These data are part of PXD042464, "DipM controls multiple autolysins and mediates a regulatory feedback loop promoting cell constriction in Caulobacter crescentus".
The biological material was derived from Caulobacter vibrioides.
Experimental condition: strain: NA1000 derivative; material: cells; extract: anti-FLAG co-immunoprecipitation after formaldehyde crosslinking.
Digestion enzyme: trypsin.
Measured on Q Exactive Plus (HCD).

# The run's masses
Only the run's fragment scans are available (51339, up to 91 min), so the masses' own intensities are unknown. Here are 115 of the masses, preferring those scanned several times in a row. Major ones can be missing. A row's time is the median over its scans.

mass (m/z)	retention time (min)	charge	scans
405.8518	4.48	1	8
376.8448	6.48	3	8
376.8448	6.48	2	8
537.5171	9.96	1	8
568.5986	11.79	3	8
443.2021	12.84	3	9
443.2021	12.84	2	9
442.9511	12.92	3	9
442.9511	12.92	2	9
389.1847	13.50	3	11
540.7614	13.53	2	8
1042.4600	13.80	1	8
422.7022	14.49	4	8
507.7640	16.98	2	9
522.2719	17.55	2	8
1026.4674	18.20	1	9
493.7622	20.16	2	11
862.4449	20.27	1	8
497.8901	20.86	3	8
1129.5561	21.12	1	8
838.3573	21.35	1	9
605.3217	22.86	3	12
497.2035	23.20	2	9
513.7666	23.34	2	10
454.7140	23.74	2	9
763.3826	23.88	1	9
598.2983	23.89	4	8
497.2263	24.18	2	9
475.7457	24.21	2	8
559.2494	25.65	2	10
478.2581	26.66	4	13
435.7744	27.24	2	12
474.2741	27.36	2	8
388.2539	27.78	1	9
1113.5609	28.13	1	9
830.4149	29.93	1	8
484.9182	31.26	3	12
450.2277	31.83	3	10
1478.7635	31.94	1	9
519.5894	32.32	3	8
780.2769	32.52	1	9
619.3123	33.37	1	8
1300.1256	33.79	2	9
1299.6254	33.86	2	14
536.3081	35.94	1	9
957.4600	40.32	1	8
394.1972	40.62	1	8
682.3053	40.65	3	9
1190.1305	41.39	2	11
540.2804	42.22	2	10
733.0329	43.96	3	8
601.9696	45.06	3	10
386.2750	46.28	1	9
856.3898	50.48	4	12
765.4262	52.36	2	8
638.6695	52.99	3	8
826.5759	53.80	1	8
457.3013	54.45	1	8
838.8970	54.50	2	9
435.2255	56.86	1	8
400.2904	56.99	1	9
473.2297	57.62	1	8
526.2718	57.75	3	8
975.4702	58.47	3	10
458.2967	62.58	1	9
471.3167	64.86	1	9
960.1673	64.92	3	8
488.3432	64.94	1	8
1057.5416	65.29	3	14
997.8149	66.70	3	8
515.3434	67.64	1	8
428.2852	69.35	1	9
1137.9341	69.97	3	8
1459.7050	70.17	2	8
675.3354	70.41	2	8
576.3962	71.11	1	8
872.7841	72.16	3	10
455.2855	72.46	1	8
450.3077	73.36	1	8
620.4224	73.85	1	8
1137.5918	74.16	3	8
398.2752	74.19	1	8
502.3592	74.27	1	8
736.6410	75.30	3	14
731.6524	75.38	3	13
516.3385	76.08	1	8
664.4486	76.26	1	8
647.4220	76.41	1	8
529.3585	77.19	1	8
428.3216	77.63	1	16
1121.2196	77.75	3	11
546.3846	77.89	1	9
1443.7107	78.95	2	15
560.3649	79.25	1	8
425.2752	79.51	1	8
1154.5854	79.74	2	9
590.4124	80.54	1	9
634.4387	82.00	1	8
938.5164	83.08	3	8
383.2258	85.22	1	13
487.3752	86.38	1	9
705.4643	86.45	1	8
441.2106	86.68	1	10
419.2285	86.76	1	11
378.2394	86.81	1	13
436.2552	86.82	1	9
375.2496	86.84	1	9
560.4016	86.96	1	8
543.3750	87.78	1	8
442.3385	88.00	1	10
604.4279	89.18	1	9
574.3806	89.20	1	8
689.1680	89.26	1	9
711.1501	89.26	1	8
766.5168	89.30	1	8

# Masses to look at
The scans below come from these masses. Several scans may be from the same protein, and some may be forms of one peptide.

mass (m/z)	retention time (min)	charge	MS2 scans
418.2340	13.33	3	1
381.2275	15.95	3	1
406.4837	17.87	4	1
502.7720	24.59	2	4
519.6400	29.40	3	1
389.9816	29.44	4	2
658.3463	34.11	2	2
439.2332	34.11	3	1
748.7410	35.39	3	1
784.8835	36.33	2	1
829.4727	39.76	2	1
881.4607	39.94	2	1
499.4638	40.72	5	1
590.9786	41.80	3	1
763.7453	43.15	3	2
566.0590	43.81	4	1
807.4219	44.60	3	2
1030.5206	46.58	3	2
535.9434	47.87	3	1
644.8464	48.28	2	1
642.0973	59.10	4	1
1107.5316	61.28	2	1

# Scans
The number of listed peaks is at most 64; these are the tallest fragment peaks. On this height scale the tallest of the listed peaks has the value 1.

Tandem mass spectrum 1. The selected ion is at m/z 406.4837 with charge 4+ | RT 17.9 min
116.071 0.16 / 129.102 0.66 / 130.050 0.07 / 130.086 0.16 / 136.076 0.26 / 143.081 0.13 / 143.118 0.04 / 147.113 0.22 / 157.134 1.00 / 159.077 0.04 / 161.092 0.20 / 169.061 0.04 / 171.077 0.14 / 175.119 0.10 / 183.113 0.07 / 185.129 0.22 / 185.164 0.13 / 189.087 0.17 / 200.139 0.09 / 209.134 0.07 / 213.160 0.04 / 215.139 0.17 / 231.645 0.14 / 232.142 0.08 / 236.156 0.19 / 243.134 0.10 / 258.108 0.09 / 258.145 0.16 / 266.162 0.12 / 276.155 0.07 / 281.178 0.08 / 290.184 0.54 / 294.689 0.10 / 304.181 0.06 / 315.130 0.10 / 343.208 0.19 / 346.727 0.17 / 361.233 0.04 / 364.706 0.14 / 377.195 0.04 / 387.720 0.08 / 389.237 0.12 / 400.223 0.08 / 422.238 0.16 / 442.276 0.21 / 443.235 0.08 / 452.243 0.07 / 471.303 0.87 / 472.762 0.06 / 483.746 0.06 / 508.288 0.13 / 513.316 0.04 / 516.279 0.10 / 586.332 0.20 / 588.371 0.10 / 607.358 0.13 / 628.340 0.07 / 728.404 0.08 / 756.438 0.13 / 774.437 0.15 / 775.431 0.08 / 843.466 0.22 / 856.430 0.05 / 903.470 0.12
Labelled peaks: 129.102: y(1)-18; 130.086: y(1)-17; 147.113: y(1); 258.108: GEA internal; 258.145: y(2)-18; 266.162: b(2); 276.155: y(2); 294.689: y(5)^2; 304.181: b(5)^2; 361.233: b(3)-18; 387.720: y(7)^2; 389.237: y(3); 443.235: y(8)-18^2; 452.243: y(8)^2; 508.288: b(4); 588.371: y(5); 607.358: b(5); 774.437: y(7); 903.470: y(8)
Ranking: {"HKIEVIEGEAKLEK": "confident, 99%"}

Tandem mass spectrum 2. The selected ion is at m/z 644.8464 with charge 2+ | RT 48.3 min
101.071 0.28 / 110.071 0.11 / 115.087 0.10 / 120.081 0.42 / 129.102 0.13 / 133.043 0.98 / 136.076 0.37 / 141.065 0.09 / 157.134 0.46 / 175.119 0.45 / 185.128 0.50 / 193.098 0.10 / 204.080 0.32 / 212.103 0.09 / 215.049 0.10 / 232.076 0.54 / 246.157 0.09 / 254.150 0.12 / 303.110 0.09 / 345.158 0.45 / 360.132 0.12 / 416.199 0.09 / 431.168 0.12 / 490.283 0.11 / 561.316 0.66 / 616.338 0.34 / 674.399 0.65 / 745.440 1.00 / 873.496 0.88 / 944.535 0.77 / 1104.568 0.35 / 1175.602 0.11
Labelled peaks: 101.071: imm. Q; 133.043: imm. C(cam); 157.134: a(2); 175.119: y(1); 185.128: b(2); 204.080: AC[Carbamidomethyl]-28 internal; 232.076: AC[Carbamidomethyl] internal; 246.157: y(2); 303.110: AC[Carbamidomethyl]A internal; 345.158: b(3); 360.132: C[Carbamidomethyl]AQ internal; 416.199: b(4); 431.168: AC[Carbamidomethyl]AQ internal; 490.283: y(4); 561.316: y(5); 674.399: y(6); 745.440: y(7); 873.496: y(8); 944.535: y(9); 1104.568: y(10); 1175.602: y(11)
Ranking: {"IAC[Carbamidomethyl]AQALAMLAR": "confident, 99%"}

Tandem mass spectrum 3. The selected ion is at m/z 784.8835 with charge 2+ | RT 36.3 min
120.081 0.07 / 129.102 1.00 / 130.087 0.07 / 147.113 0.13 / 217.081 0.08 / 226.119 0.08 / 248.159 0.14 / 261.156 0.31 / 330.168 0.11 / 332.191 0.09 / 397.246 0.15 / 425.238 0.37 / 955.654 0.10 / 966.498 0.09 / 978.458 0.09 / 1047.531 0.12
Labelled peaks: 120.081: imm. F; 129.102: y(1)-18; 130.087: y(1)-17; 147.113: y(1); 261.156: y(2); 330.168: SEL internal; 332.191: y(3); 1047.531: y(10)
Ranking: {"KFDMSVSELAEANK": "probable, 90%"}

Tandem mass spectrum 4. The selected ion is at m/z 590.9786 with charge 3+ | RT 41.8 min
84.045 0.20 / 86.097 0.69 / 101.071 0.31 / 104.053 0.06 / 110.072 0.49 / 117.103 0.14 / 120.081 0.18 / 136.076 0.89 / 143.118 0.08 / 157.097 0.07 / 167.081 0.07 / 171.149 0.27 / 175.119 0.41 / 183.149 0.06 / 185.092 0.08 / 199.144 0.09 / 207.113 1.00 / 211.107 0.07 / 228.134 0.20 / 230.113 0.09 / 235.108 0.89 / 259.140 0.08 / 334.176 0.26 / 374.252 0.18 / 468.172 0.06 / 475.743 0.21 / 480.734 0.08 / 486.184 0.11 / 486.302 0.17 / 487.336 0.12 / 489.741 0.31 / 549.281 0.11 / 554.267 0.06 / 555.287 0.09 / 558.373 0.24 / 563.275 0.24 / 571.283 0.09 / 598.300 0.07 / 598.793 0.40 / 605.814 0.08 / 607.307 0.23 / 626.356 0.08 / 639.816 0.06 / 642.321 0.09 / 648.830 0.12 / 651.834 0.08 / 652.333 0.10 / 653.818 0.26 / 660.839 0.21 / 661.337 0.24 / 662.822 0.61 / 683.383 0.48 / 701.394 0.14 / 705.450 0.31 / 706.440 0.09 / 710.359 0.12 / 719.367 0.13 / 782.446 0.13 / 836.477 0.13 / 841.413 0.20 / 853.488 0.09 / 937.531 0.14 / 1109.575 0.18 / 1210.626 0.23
Labelled peaks: 84.045: imm. Q-17; 86.097: imm. L/I; 101.071: imm. Q; 104.053: imm. M; 120.081: imm. F; 136.076: imm. Y; 171.149: VV-28 internal; 175.119: y(1); 199.144: VV internal; 207.113: a(2); 228.134: VQ internal; 230.113: QT internal; 235.108: b(2); 334.176: b(3); 374.252: y(3); 487.336: y(4); 555.287: y(10)^2; 558.373: y(5); 605.814: y(11)^2; 660.839: y(12)-18^2; 661.337: y(12)-17^2; 705.450: y(6); 719.367: b(7); 836.477: y(7); 937.531: y(8); 1109.575: y(10); 1210.626: y(11)
Ranking: {"AYVVQTGDTMFAIAKR": "confident, 99%"}

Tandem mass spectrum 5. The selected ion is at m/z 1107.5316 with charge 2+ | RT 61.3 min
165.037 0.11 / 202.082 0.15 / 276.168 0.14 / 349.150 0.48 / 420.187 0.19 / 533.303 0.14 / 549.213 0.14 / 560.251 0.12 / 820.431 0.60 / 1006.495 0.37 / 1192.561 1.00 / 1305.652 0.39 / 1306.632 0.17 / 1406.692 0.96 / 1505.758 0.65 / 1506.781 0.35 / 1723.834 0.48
Labelled peaks: 202.082: b(2); 276.168: y(2); 349.150: b(3); 420.187: b(4); 533.303: y(5); 560.251: b(6)-18; 820.431: y(8); 1006.495: y(10); 1192.561: y(12); 1305.652: y(13); 1406.692: y(14); 1505.758: y(15); 1723.834: y(17)
Ranking: {"NSFAASMVTLGEADGMVTGVTR": "confident, 99%"}

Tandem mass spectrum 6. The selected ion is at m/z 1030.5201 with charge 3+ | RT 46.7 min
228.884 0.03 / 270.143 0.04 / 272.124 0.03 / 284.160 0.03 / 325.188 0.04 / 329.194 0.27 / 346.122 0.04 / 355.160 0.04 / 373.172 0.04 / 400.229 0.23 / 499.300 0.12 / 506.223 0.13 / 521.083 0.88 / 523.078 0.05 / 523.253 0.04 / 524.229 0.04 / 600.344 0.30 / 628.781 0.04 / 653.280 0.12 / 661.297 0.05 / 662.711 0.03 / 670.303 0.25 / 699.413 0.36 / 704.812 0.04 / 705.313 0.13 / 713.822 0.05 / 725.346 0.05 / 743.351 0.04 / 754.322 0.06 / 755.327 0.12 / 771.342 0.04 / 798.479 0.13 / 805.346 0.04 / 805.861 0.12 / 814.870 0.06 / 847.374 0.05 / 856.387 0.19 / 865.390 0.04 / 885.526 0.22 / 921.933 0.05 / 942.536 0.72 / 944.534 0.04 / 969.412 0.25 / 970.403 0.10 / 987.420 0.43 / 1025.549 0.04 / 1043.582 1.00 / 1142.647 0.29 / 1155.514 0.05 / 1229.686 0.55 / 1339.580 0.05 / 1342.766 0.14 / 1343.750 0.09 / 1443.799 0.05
Labelled peaks: 270.143: PAT internal; 284.160: PVS internal; 325.188: b(3); 329.194: y(3); 346.122: SEE internal; 400.229: y(4); 499.300: y(5); 523.253: b(5)-18; 524.229: b(5)-17; 600.344: y(6); 653.280: b(6)-17; 670.303: b(6); 699.413: y(7); 743.351: a(7); 754.322: b(7)-17; 771.342: b(7); 798.479: y(8); 885.526: y(9); 942.536: y(10); 969.412: b(9)-18; 970.403: b(9)-17; 987.420: b(9); 1043.582: y(11); 1142.647: y(12); 1155.514: b(11); 1229.686: y(13); 1339.580: b(13)-18; 1342.766: y(14); 1443.799: y(15)
Ranking: {"QPVSEETSEPATTSTTTLSVTGSVVTVAGPR": "confident, 99%"}

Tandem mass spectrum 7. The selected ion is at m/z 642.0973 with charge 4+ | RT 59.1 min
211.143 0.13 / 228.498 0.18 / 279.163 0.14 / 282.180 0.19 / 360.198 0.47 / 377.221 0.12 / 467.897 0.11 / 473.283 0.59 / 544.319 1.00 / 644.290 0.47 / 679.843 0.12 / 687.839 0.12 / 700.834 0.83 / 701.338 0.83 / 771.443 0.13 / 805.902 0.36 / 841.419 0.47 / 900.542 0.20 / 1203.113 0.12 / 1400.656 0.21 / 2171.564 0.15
Labelled peaks: 211.143: IP internal; 282.180: AIP internal; 360.198: y(3); 473.283: y(4); 544.319: y(5); 644.290: b(11)^2; 700.834: b(12)^2; 701.338: b(12)^2 M+1; 771.443: y(7); 805.902: b(14)^2; 841.419: b(15)^2; 1400.656: b(12)
Ranking: {"IGEWHEPETHAIPLAIQVALGQR": "probable, 90%"}

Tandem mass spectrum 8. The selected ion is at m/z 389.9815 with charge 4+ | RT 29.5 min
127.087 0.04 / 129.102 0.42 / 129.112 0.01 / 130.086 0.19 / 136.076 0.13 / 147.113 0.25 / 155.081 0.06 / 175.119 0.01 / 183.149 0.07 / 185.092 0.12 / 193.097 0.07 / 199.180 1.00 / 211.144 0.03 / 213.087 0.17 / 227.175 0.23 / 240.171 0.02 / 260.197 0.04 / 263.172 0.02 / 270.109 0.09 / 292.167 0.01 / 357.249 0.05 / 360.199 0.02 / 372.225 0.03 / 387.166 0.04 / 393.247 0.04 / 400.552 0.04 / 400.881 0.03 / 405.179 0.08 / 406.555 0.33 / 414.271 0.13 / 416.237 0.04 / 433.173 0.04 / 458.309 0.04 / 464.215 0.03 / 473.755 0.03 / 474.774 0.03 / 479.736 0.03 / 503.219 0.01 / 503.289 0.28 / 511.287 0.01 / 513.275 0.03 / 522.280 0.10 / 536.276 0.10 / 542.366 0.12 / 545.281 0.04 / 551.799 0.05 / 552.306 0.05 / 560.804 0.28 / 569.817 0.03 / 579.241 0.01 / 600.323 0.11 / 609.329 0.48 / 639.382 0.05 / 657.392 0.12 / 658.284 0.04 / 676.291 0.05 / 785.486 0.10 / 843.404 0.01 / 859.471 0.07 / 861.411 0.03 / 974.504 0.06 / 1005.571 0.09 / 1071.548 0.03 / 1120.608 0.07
Labelled peaks: 127.087: GP-28 internal; 129.102: y(1)-18; 130.086: y(1)-17; 136.076: imm. Y; 147.113: y(1); 155.081: GP internal; 183.149: LP-28 internal; 185.092: PD-28 internal; 199.180: a(2); 211.144: LP internal; 213.087: PD internal; 227.175: b(2); 260.197: y(2); 263.172: y(5)-17^2; 270.109: PDG internal; 292.167: YK internal; 357.249: y(3); 372.225: KDK internal; 393.247: y(7)^2; 406.555: y(11)^3; 414.271: y(4); 433.173: PDGY internal; 464.215: DGYK internal; 474.774: y(8)^2; 503.289: y(9)^2; 542.366: y(5); 551.799: y(10)-18^2; 560.804: y(10)^2; 600.323: y(11)-18^2; 609.329: y(11)^2; 639.382: y(6)-18; 657.392: y(6); 676.291: PDGYKD internal; 785.486: y(7); 1005.571: y(9); 1120.608: y(10)
Ranking: {"LLLPDGYKDKGPIK": "confident, 99%"}

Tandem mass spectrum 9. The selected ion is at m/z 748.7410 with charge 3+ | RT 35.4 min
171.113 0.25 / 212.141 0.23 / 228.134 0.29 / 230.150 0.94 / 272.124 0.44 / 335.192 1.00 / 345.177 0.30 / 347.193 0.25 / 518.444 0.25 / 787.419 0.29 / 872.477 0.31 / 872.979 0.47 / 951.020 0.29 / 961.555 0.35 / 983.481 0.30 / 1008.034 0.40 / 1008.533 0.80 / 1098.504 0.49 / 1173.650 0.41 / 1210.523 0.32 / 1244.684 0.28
Labelled peaks: 212.141: b(2)-18; 228.134: GVA internal; 230.150: b(2); 272.124: DGV internal; 345.177: b(3); 347.193: y(3); 787.419: y(15)^2; 872.477: y(17)^2; 872.979: y(17)^2 M+1; 1008.034: y(20)^2; 1008.533: y(20)^2 M+1; 1173.650: y(11); 1244.684: y(12)
Ranking: {"TKDGVAVTVEAGGKIEQLTAEK": "probable, 90%"}

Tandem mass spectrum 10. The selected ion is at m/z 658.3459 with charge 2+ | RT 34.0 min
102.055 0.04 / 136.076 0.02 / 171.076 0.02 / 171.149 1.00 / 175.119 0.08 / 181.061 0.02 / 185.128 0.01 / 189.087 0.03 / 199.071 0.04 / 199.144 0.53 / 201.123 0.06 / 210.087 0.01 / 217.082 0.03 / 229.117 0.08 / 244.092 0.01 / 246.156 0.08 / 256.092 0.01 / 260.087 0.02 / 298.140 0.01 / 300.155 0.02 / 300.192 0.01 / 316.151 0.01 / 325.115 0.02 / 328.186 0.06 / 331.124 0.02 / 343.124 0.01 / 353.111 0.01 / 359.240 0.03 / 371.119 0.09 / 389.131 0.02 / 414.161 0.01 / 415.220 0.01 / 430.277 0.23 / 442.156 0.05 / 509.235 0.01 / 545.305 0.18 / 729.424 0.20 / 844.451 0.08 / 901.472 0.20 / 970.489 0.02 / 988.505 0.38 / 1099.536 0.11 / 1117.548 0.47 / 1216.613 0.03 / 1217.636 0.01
Labelled peaks: 102.055: imm. E; 171.149: a(2); 175.119: y(1); 185.128: AL internal; 189.087: ES-28 internal; 199.071: ES-18 internal; 199.144: b(2); 201.123: VE-28 internal; 217.082: ES internal; 229.117: VE internal; 244.092: GDA internal; 246.156: y(2); 260.087: SGD internal; 298.140: VES-18 internal; 300.155: DAL internal; 300.192: a(3); 316.151: VES internal; 328.186: b(3); 331.124: SGDA internal; 359.240: y(3); 389.131: ESGD internal; 415.220: b(4); 430.277: y(4); 545.305: y(5); 729.424: y(7); 844.451: y(8); 901.472: y(9); 970.489: y(10)-18; 988.505: y(10); 1099.536: y(11)-18; 1117.548: y(11); 1216.613: y(12)
Ranking: {"VVESGDALDAIAR": "confident, 99%"}

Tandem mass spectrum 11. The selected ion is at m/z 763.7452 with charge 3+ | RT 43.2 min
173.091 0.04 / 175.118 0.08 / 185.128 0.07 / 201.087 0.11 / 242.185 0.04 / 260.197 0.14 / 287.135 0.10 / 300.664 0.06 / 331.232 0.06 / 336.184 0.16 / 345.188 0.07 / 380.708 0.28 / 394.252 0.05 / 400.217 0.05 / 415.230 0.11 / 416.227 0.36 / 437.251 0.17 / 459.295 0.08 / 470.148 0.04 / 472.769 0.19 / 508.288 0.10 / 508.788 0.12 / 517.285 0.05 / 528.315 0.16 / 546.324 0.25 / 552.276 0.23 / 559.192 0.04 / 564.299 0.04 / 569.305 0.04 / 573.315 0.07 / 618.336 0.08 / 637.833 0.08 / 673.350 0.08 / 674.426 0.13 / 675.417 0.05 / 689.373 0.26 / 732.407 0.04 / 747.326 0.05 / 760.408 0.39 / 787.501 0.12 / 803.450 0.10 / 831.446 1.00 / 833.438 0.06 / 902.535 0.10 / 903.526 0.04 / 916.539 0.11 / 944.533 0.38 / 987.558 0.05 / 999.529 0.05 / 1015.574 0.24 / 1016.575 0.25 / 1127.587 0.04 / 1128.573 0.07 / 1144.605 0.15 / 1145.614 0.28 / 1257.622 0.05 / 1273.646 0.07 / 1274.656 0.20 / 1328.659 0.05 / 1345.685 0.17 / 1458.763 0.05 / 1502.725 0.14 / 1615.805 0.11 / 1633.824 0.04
Labelled peaks: 173.091: TA internal; 185.128: AL internal; 201.087: AE internal; 242.185: y(2)-18; 260.197: y(2); 287.135: SGAA internal; 300.664: b(5)-18^2; 331.232: y(3); 336.184: b(6)-18^2; 345.188: b(6)^2; 380.708: b(7)^2; 394.252: y(8)^2; 416.227: b(8)^2; 459.295: y(5); 472.769: b(9)^2; 508.288: b(10)^2; 508.788: y(10)^2; 517.285: b(4); 528.315: y(6)-18; 546.324: y(6); 564.299: b(11)-17^2; 573.315: y(11)^2; 618.336: b(5); 637.833: y(12)^2; 673.350: y(13)^2; 674.426: y(7); 689.373: b(6); 760.408: b(7); 787.501: y(8); 803.450: a(8); 831.446: b(8); 902.535: y(9); 916.539: a(9); 944.533: b(9); 1015.574: b(10); 1016.575: y(10); 1127.587: b(11)-17; 1128.573: y(11)-17; 1144.605: b(11); 1145.614: y(11); 1257.622: y(12)-17; 1273.646: b(12); 1274.656: y(12); 1328.659: y(13)-17; 1345.685: y(13); 1458.763: y(14); 1502.725: b(14); 1615.805: b(15)
Ranking: {"RFNVTAAALAEENDLKSGAAIK": "confident, 99%"}

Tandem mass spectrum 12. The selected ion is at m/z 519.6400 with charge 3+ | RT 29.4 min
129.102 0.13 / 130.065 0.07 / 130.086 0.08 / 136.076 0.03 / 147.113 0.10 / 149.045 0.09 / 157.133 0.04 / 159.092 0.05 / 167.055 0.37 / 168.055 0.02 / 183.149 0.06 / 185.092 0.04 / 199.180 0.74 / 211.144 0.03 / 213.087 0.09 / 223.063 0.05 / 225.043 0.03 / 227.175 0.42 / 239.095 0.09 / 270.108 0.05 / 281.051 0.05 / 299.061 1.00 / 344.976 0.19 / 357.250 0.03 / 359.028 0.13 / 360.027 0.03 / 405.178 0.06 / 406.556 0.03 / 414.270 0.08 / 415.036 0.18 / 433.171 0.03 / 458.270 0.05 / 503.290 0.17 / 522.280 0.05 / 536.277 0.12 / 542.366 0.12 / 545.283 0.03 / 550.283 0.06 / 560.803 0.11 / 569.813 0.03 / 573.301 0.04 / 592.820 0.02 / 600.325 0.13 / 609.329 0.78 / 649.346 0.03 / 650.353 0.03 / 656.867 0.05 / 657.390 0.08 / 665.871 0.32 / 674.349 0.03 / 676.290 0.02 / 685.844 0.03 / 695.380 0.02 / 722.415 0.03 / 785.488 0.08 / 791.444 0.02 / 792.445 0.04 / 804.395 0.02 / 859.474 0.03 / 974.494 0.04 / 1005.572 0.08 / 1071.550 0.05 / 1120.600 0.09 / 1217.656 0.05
Same neutral mass as scan 8, at another charge and at about the same time. The peaks in common include that scan's y(6), y(7), y(9), y(9)^2, y(10), y(10)^2, y(11)^2 and y(11)^3.
Labelled peaks: 129.102: y(1)-18; 130.086: y(1)-17; 136.076: imm. Y; 147.113: y(1); 183.149: LP-28 internal; 185.092: PD-28 internal; 199.180: a(2); 211.144: LP internal; 213.087: PD internal; 227.175: b(2); 270.108: PDG internal; 357.250: y(3); 406.556: y(11)^3; 414.270: y(4); 433.171: PDGY internal; 503.290: y(9)^2; 542.366: y(5); 560.803: y(10)^2; 600.325: y(11)-18^2; 609.329: y(11)^2; 656.867: y(12)-18^2; 657.390: y(6); 665.871: y(12)^2; 676.290: PDGYKD internal; 722.415: y(13)^2; 785.488: y(7); 1005.572: y(9); 1120.600: y(10); 1217.656: y(11)
Ranking: {"LLLPDGYKDKGPIK": "confident, 99%"}

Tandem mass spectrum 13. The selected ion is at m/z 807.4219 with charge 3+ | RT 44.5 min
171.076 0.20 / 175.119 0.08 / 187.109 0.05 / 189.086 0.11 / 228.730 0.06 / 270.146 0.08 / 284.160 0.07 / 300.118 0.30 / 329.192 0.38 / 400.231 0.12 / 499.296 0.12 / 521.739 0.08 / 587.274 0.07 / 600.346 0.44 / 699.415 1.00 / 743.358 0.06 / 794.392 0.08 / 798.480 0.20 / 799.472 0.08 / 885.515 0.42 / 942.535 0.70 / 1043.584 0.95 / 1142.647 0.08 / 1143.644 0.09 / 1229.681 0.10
Against scan 6, this peptide measures about 669.29 Da lighter. Shared peaks include scan 6's y(6), y(7), y(8), y(9), y(10), y(11), y(12) and y(13).
Labelled peaks: 171.076: b(2)-18; 175.119: y(1); 187.109: SV internal; 189.086: b(2); 270.146: PAT internal; 300.118: b(3)-18; 329.192: y(3); 400.231: y(4); 499.296: y(5); 587.274: b(6); 600.346: y(6); 699.415: y(7); 798.480: y(8); 885.515: y(9); 942.535: y(10); 1043.584: y(11); 1142.647: y(12); 1143.644: y(12) M+1; 1229.681: y(13)
Ranking: {"TSEPATTSTTTLSVTGSVVTVAGPR": "confident, 99%"}

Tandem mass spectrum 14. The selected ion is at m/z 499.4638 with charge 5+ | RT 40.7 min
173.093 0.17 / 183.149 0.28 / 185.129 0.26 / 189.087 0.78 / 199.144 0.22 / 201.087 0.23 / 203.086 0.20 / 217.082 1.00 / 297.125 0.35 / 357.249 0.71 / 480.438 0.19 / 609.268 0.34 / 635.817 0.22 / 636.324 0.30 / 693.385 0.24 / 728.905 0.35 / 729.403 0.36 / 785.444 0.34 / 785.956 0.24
Labelled peaks: 357.249: y(3); 609.268: b(5); 693.385: y(12)^2; 728.905: y(13)^2; 729.403: y(13)^2 M+1; 785.444: y(14)^2
Ranking: {"KFDMSVSELAEANKLDTEKPLK": "possible, 60%"}

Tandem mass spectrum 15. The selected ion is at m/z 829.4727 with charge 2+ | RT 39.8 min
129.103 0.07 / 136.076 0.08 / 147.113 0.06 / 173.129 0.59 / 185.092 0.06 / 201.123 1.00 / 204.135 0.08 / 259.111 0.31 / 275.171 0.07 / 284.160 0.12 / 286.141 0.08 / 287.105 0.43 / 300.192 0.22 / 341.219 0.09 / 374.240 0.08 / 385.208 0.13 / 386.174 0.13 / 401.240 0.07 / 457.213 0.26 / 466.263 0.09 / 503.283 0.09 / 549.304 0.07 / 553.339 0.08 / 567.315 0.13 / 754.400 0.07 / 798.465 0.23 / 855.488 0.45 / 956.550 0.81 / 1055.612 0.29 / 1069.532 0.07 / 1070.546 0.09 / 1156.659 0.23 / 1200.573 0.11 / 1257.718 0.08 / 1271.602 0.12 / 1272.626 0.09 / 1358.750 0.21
Labelled peaks: 129.103: y(1)-18; 147.113: y(1); 173.129: a(2); 201.123: b(2); 204.135: y(2); 275.171: y(3); 300.192: b(3); 374.240: y(4); 401.240: b(4); 503.283: y(5); 798.465: y(8); 855.488: y(9); 956.550: y(10); 1055.612: y(11); 1156.659: y(12); 1257.718: y(13); 1358.750: y(14)
Ranking: {"TVVTTTVTGPVVEVAGK": "confident, 99%"}

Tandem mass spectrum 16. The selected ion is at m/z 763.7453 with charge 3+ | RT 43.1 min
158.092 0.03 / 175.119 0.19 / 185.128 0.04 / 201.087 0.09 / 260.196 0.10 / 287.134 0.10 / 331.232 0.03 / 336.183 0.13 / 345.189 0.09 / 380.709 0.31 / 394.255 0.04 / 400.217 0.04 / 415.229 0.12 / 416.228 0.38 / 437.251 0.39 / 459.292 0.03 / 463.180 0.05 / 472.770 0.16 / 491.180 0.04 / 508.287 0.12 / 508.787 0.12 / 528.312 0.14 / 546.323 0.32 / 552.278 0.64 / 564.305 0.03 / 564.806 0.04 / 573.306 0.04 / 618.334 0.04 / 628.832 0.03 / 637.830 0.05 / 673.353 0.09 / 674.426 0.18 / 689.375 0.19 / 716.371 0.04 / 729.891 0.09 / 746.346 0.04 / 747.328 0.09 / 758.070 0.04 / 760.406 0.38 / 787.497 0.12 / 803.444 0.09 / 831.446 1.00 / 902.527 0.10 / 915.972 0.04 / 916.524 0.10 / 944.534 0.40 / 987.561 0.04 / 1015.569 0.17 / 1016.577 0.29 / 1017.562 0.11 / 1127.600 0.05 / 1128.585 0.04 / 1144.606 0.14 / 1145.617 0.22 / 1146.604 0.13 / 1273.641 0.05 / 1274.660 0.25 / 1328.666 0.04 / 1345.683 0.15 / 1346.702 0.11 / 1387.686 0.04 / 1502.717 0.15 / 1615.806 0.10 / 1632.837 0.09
Same precursor as scan 11 and at about the same time. Shared peaks include that scan's y(10), y(10)^2, y(11), y(11)^2, y(12), y(12)^2, y(13) and y(13)^2.
Labelled peaks: 185.128: AL internal; 201.087: AE internal; 260.196: y(2); 287.134: SGAA internal; 331.232: y(3); 336.183: b(6)-18^2; 345.189: b(6)^2; 380.709: b(7)^2; 394.255: y(8)^2; 400.217: b(3)-18; 416.228: b(8)^2; 459.292: y(5); 472.770: b(9)^2; 508.287: b(10)^2; 508.787: y(10)^2; 528.312: y(6)-18; 546.323: y(6); 564.305: b(11)-17^2; 564.806: y(11)-17^2; 573.306: y(11)^2; 618.334: b(5); 628.832: y(12)-18^2; 637.830: y(12)^2; 673.353: y(13)^2; 674.426: y(7); 689.375: b(6); 729.891: y(14)^2; 758.070: prec-17^3; 760.406: b(7); 787.497: y(8); 831.446: b(8); 902.527: y(9); 915.972: b(17)^2; 944.534: b(9); 1015.569: b(10); 1016.577: y(10); 1127.600: b(11)-17; 1128.585: y(11)-17; 1144.606: b(11); 1145.617: y(11); 1273.641: b(12); 1274.660: y(12); 1328.666: y(13)-17; 1345.683: y(13); 1387.686: b(13); 1502.717: b(14); 1615.806: b(15)
Ranking: {"RFNVTAAALAEENDLKSGAAIK": "confident, 99%"}

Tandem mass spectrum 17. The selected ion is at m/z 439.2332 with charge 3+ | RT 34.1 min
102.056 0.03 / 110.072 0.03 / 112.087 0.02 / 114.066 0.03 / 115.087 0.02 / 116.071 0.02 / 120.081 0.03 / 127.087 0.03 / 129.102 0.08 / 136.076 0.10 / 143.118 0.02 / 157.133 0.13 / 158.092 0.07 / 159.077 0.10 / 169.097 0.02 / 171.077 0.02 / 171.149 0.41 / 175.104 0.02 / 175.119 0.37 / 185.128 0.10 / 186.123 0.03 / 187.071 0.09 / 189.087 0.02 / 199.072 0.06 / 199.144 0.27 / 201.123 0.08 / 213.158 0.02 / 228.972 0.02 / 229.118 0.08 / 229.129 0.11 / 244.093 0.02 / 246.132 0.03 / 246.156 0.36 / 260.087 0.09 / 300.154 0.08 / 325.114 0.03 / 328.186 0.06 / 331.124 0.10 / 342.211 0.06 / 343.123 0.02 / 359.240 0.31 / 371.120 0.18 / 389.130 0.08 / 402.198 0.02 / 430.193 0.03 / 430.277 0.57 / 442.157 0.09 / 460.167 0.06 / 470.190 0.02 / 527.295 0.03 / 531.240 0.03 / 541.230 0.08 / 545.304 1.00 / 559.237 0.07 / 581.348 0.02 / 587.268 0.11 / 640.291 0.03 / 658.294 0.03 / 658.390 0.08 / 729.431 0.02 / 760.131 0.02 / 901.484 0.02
Same neutral mass as scan 10, in a different charge state and at about the same time. The peaks in common include scan 10's b(2), b(3), y(1), y(2), y(3), y(4), y(5) and y(7).
Labelled peaks: 102.056: imm. E; 112.087: imm. R-17; 157.133: AL-28 internal; 158.092: y(1)-17; 159.077: DA-28 internal; 171.149: a(2); 175.119: y(1); 185.128: AL internal; 187.071: DA internal; 199.144: b(2); 201.123: VE-28 internal; 229.118: VE internal; 229.129: y(2)-17; 244.093: GDA internal; 246.156: y(2); 260.087: SGD internal; 300.154: DAL internal; 328.186: b(3); 331.124: SGDA internal; 342.211: y(3)-17; 359.240: y(3); 389.130: ESGD internal; 430.277: y(4); 527.295: y(5)-18; 545.304: y(5); 587.268: b(6); 640.291: b(7)-18; 658.390: y(6); 729.431: y(7)
Ranking: {"VVESGDALDAIAR": "confident, 99%"}

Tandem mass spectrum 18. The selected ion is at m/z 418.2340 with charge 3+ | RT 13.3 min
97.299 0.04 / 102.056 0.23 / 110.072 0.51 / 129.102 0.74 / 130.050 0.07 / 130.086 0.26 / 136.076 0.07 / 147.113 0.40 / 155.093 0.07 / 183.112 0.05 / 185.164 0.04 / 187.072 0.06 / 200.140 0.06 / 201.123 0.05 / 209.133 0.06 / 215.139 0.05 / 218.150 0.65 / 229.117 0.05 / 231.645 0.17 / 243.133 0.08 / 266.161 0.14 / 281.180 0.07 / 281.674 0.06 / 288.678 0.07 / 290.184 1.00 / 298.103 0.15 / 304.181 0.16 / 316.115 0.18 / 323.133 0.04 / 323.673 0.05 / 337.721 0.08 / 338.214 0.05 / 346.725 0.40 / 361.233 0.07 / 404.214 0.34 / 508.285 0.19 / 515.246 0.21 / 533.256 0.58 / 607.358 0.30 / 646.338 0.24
Relative to scan 1, the neutral mass is about 370.23 Da lighter. Recurring here: scan 1's b(2), b(4), b(5), b(5)^2 and y(1). Shifted by that mass: scan 1's y(5) to 218.150 (y(2) here), y(7) to 404.214 (y(4) here), y(8) to 533.256 (y(5) here).
Labelled peaks: 102.056: imm. E; 110.072: imm. H; 129.102: y(1)-18; 130.086: y(1)-17; 147.113: y(1); 187.072: EG internal; 200.140: y(2)-18; 201.123: y(2)-17; 215.139: IE-28 internal; 218.150: y(2); 229.117: EV internal; 243.133: IE internal; 266.161: b(2); 298.103: EGE-18 internal; 304.181: b(5)^2; 316.115: EGE internal; 323.673: y(6)^2; 361.233: b(3)-18; 404.214: y(4); 508.285: b(4); 515.246: y(5)-18; 533.256: y(5); 607.358: b(5); 646.338: y(6)
Ranking: {"HKIEVIEGEAK": "confident, 99%"}

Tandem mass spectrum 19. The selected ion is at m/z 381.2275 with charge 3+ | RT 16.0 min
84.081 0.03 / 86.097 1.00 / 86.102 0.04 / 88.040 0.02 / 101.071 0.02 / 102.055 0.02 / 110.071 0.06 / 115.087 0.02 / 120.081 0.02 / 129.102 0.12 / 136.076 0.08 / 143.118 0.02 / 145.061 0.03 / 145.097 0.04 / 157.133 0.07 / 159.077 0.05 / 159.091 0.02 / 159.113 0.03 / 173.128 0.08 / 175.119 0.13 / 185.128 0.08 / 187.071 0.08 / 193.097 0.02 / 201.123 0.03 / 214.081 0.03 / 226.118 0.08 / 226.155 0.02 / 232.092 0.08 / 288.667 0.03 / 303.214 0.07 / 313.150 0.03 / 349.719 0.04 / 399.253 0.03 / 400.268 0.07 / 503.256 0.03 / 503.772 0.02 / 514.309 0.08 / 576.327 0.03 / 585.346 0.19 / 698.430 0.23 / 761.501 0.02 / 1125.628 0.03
Labelled peaks: 84.081: imm. K-17; 86.097: imm. L/I; 145.061: SG internal; 157.133: LA-28 internal; 173.128: a(2); 175.119: y(1); 185.128: LA internal; 201.123: b(2); 214.081: SGS-18 internal; 226.155: PK internal; 232.092: SGS internal; 303.214: y(2); 349.719: y(6)^2; 399.253: y(7)^2; 400.268: y(3); 514.309: y(4); 585.346: y(5); 698.430: y(6)
Ranking: {"ISGSVLANPKR": "confident, 99%"}

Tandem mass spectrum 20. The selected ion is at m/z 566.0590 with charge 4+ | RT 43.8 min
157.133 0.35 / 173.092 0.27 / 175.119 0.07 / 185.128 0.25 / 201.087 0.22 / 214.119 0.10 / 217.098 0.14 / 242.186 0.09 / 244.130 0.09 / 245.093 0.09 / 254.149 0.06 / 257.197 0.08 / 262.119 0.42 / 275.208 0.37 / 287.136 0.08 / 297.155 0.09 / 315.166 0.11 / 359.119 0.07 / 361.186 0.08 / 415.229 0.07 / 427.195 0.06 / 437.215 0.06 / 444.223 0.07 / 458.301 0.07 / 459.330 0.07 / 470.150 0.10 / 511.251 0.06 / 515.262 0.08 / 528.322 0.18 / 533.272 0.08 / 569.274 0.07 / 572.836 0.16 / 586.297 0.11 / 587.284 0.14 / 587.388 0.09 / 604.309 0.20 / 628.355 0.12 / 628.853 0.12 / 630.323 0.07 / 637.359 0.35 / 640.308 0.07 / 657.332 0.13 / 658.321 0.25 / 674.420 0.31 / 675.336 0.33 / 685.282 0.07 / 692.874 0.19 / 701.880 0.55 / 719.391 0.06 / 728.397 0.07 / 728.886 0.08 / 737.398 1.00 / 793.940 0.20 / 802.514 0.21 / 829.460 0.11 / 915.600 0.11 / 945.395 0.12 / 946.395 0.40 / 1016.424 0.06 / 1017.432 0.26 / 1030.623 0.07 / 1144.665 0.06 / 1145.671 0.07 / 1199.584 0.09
Labelled peaks: 157.133: AL-28 internal; 173.092: TA internal; 185.128: AL internal; 201.087: AE internal; 214.119: NV internal; 242.186: LK internal; 244.130: TAA internal; 245.093: b(2)-17; 257.197: y(2)-18; 262.119: b(2); 275.208: y(2); 287.136: SGAA internal; 297.155: NVT-18 internal; 315.166: NVT internal; 359.119: END internal; 361.186: b(3); 444.223: b(4)-18; 458.301: y(9)^2; 459.330: y(4); 515.262: b(5)-18; 533.272: b(5); 572.836: y(11)^2; 586.297: b(6)-18; 587.284: b(6)-17; 587.388: y(6); 604.309: b(6); 628.355: y(12)-18^2; 628.853: y(12)-18^2 M+1; 637.359: y(12)^2; 657.332: b(7)-18; 658.321: b(7)-17; 674.420: y(7); 692.874: y(13)-18^2; 701.880: y(13)^2; 728.397: y(14)-18^2; 728.886: y(14)-17^2; 737.398: y(14)^2; 793.940: y(15)^2; 802.514: y(8); 829.460: y(16)^2; 915.600: y(9); 1030.623: y(10); 1144.665: y(11); 1145.671: y(11) M+1
Ranking: {"FNVTAAALAEENDLKSGAAIKK": "confident, 99%"}

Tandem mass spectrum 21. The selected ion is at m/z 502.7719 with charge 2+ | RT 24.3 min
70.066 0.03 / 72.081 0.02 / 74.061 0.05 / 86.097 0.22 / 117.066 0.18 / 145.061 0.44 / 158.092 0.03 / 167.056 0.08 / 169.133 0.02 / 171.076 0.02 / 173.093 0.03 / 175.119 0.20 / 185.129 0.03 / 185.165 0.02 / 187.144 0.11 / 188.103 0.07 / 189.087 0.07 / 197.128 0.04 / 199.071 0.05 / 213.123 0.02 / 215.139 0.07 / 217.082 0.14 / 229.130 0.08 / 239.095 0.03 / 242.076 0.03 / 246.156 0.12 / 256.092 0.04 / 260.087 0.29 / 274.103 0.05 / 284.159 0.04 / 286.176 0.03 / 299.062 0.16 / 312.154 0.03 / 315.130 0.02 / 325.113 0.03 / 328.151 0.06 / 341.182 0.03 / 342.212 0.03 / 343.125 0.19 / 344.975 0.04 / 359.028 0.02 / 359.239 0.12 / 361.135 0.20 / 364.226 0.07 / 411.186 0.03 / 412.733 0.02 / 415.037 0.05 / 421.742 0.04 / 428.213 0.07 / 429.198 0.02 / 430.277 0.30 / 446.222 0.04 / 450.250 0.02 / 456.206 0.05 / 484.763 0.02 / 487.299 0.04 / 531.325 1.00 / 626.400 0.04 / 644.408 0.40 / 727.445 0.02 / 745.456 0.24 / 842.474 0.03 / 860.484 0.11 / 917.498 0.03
Labelled peaks: 74.061: imm. T; 86.097: imm. L/I; 117.066: a(2); 145.061: b(2); 158.092: y(1)-17; 173.093: TA internal; 175.119: y(1); 185.129: AI internal; 187.144: TL-28 internal; 189.087: DT-28 internal; 197.128: TL-18 internal; 199.071: DT-18 internal; 215.139: TL internal; 217.082: DT internal; 229.130: y(2)-17; 242.076: b(3)-18; 246.156: y(2); 256.092: GDT-18 internal; 260.087: b(3); 274.103: GDT internal; 286.176: LTA internal; 342.212: y(3)-17; 343.125: b(4)-18; 359.239: y(3); 361.135: b(4); 364.226: y(7)-18^2; 421.742: y(8)-18^2; 430.277: y(4); 450.250: y(9)-18^2; 456.206: b(5)-18; 531.325: y(5); 626.400: y(6)-18; 644.408: y(6); 727.445: y(7)-18; 745.456: y(7); 842.474: y(8)-18; 860.484: y(8); 917.498: y(9)
Ranking: {"SGDTLTAIAR": "confident, 99%"}

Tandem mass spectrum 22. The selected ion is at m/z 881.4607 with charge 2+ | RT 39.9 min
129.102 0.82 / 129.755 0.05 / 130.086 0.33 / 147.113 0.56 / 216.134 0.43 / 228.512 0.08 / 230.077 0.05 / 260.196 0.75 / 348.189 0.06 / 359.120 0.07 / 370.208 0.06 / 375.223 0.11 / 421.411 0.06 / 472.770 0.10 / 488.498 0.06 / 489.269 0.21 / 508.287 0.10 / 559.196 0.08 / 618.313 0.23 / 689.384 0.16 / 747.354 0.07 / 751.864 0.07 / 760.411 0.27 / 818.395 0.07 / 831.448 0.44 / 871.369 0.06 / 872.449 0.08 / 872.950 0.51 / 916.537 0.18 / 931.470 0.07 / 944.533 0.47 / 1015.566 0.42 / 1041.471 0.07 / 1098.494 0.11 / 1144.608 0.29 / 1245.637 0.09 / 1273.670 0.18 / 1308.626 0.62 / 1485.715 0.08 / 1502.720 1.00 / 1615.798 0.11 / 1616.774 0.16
Compared with scan 11, the neutral mass is about 527.31 Da lighter. Shared peaks include that scan's b(9)^2, b(10), b(10)^2, b(11), b(12), b(14), b(15) and y(2). Shifted by that mass: that scan's y(9) to 375.223 (y(3) here), y(10) to 489.269 (y(4) here), y(11) to 618.313 (y(5) here), y(12) to 747.354 (y(6) here), y(13) to 818.395 (y(7) here).
Labelled peaks: 129.102: y(1)-18; 130.086: y(1)-17; 147.113: y(1); 230.077: ND internal; 260.196: y(2); 359.120: END internal; 375.223: y(3); 472.770: b(9)^2; 489.269: y(4); 508.287: b(10)^2; 618.313: y(5); 689.384: b(6); 747.354: y(6); 751.864: b(14)^2; 760.411: b(7); 818.395: y(7); 831.448: b(8); 872.449: prec-18^2; 872.950: prec-17^2; 916.537: a(9); 931.470: y(8); 944.533: b(9); 1015.566: b(10); 1144.608: b(11); 1245.637: y(12); 1273.670: b(12); 1485.715: b(14)-17; 1502.720: b(14); 1615.798: b(15)
Ranking: {"RFNVTAAALAEENDLK": "confident, 99%"}

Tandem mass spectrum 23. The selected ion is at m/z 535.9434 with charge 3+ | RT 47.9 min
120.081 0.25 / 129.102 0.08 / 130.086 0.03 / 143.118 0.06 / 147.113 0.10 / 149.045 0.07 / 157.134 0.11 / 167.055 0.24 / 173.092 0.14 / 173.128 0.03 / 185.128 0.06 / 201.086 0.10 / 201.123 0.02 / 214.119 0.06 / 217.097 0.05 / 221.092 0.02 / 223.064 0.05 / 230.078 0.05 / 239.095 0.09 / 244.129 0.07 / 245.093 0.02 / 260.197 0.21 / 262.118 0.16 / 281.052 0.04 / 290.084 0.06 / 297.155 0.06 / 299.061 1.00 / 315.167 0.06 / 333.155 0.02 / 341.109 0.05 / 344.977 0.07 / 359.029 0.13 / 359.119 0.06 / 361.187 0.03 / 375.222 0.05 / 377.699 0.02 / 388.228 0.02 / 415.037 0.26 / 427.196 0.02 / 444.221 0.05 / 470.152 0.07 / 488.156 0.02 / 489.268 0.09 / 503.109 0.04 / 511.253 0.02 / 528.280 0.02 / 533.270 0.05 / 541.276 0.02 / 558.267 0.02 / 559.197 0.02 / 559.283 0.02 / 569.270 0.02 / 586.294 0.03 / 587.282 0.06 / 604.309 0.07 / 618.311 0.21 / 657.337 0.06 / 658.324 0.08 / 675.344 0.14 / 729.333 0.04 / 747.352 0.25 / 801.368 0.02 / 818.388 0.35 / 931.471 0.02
Relative to scan 22, the neutral mass is about 156.10 Da lighter. Shared peaks include that scan's y(1), y(2), y(3), y(4), y(5), y(6), y(7) and y(8). Shifted by that mass: scan 22's b(7) to 604.309 (b(6) here), b(8) to 675.344 (b(7) here).
Labelled peaks: 120.081: imm. F; 129.102: y(1)-18; 130.086: y(1)-17; 147.113: y(1); 157.134: AL-28 internal; 173.092: TA internal; 173.128: VT-28 internal; 185.128: AL internal; 201.086: AE internal; 201.123: VT internal; 214.119: NV internal; 230.078: ND internal; 244.129: TAA internal; 245.093: b(2)-17; 260.197: y(2); 262.118: b(2); 297.155: NVT-18 internal; 315.167: NVT internal; 341.109: END-18 internal; 359.119: END internal; 361.187: b(3); 375.222: y(3); 444.221: b(4)-18; 489.268: y(4); 533.270: b(5); 586.294: b(6)-18; 587.282: b(6)-17; 604.309: b(6); 618.311: y(5); 657.337: b(7)-18; 658.324: b(7)-17; 675.344: b(7); 747.352: y(6); 801.368: y(7)-17; 818.388: y(7); 931.471: y(8)
Ranking: {"FNVTAAALAEENDLK": "confident, 99%"}

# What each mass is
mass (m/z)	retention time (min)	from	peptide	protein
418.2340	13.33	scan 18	HKIEVIEGEAK	Dihydrolipoyl dehydrogenase (A0A0H3C955)
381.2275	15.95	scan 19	ISGSVLANPKR	NADP-dependent malic enzyme (A0A0H3CFK2)
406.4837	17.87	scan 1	HKIEVIEGEAKLEK	Dihydrolipoyl dehydrogenase (A0A0H3C955)
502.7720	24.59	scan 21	SGDTLTAIAR	dipM
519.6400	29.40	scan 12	LLLPDGYKDKGPIK	dipM
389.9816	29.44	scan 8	LLLPDGYKDKGPIK	dipM
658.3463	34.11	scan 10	VVESGDALDAIAR	dipM
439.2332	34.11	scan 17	VVESGDALDAIAR	dipM
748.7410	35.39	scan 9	TKDGVAVTVEAGGKIEQLTAEK	Dihydrolipoyl dehydrogenase (A0A0H3C955)
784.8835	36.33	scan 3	KFDMSVSELAEANK	dipM
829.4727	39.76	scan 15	TVVTTTVTGPVVEVAGK	dipM
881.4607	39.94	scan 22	RFNVTAAALAEENDLK	dipM
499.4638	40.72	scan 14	KFDMSVSELAEANKLDTEKPLK (uncertain)	dipM, if the peptide is right
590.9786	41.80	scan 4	AYVVQTGDTMFAIAKR	dipM
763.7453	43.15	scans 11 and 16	RFNVTAAALAEENDLKSGAAIK	dipM
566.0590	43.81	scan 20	FNVTAAALAEENDLKSGAAIKK	dipM
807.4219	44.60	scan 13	TSEPATTSTTTLSVTGSVVTVAGPR	dipM
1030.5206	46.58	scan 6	QPVSEETSEPATTSTTTLSVTGSVVTVAGPR	dipM
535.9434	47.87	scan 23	FNVTAAALAEENDLK	dipM
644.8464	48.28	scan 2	IAC[Carbamidomethyl]AQALAMLAR	NADP-dependent malic enzyme (A0A0H3CFK2)
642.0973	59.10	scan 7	IGEWHEPETHAIPLAIQVALGQR	UDP-glucose 4-epimerase (A0A0H3CAI7)
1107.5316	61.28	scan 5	NSFAASMVTLGEADGMVTGVTR	NADP-dependent malic enzyme (A0A0H3CFK2)

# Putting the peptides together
- Scans 1, 9 and 18: 3 peptides of Dihydrolipoyl dehydrogenase (CCNA_01805, A0A0H3C955). These scans cover residues 105-118 and 248-269 of its 466 residues.
- Scans 2, 5 and 19: 3 peptides of NADP-dependent malic enzyme (CCNA_03663, A0A0H3CFK2). These scans cover residues 354-365, 443-453 and 545-566 of its 766 residues.
- Scans 3, 4, 6, 8, 10, 11, 12, 13, 15, 16, 17, 20, 21, 22 and 23: 12 peptides of Cell division protein DipM (dipM, A0A0H3C9Q9). These scans cover residues 103-119, 124-136, 172-209, 213-226, 264-294 and 301-324 of its 609 residues. Scan 14 may belong here too.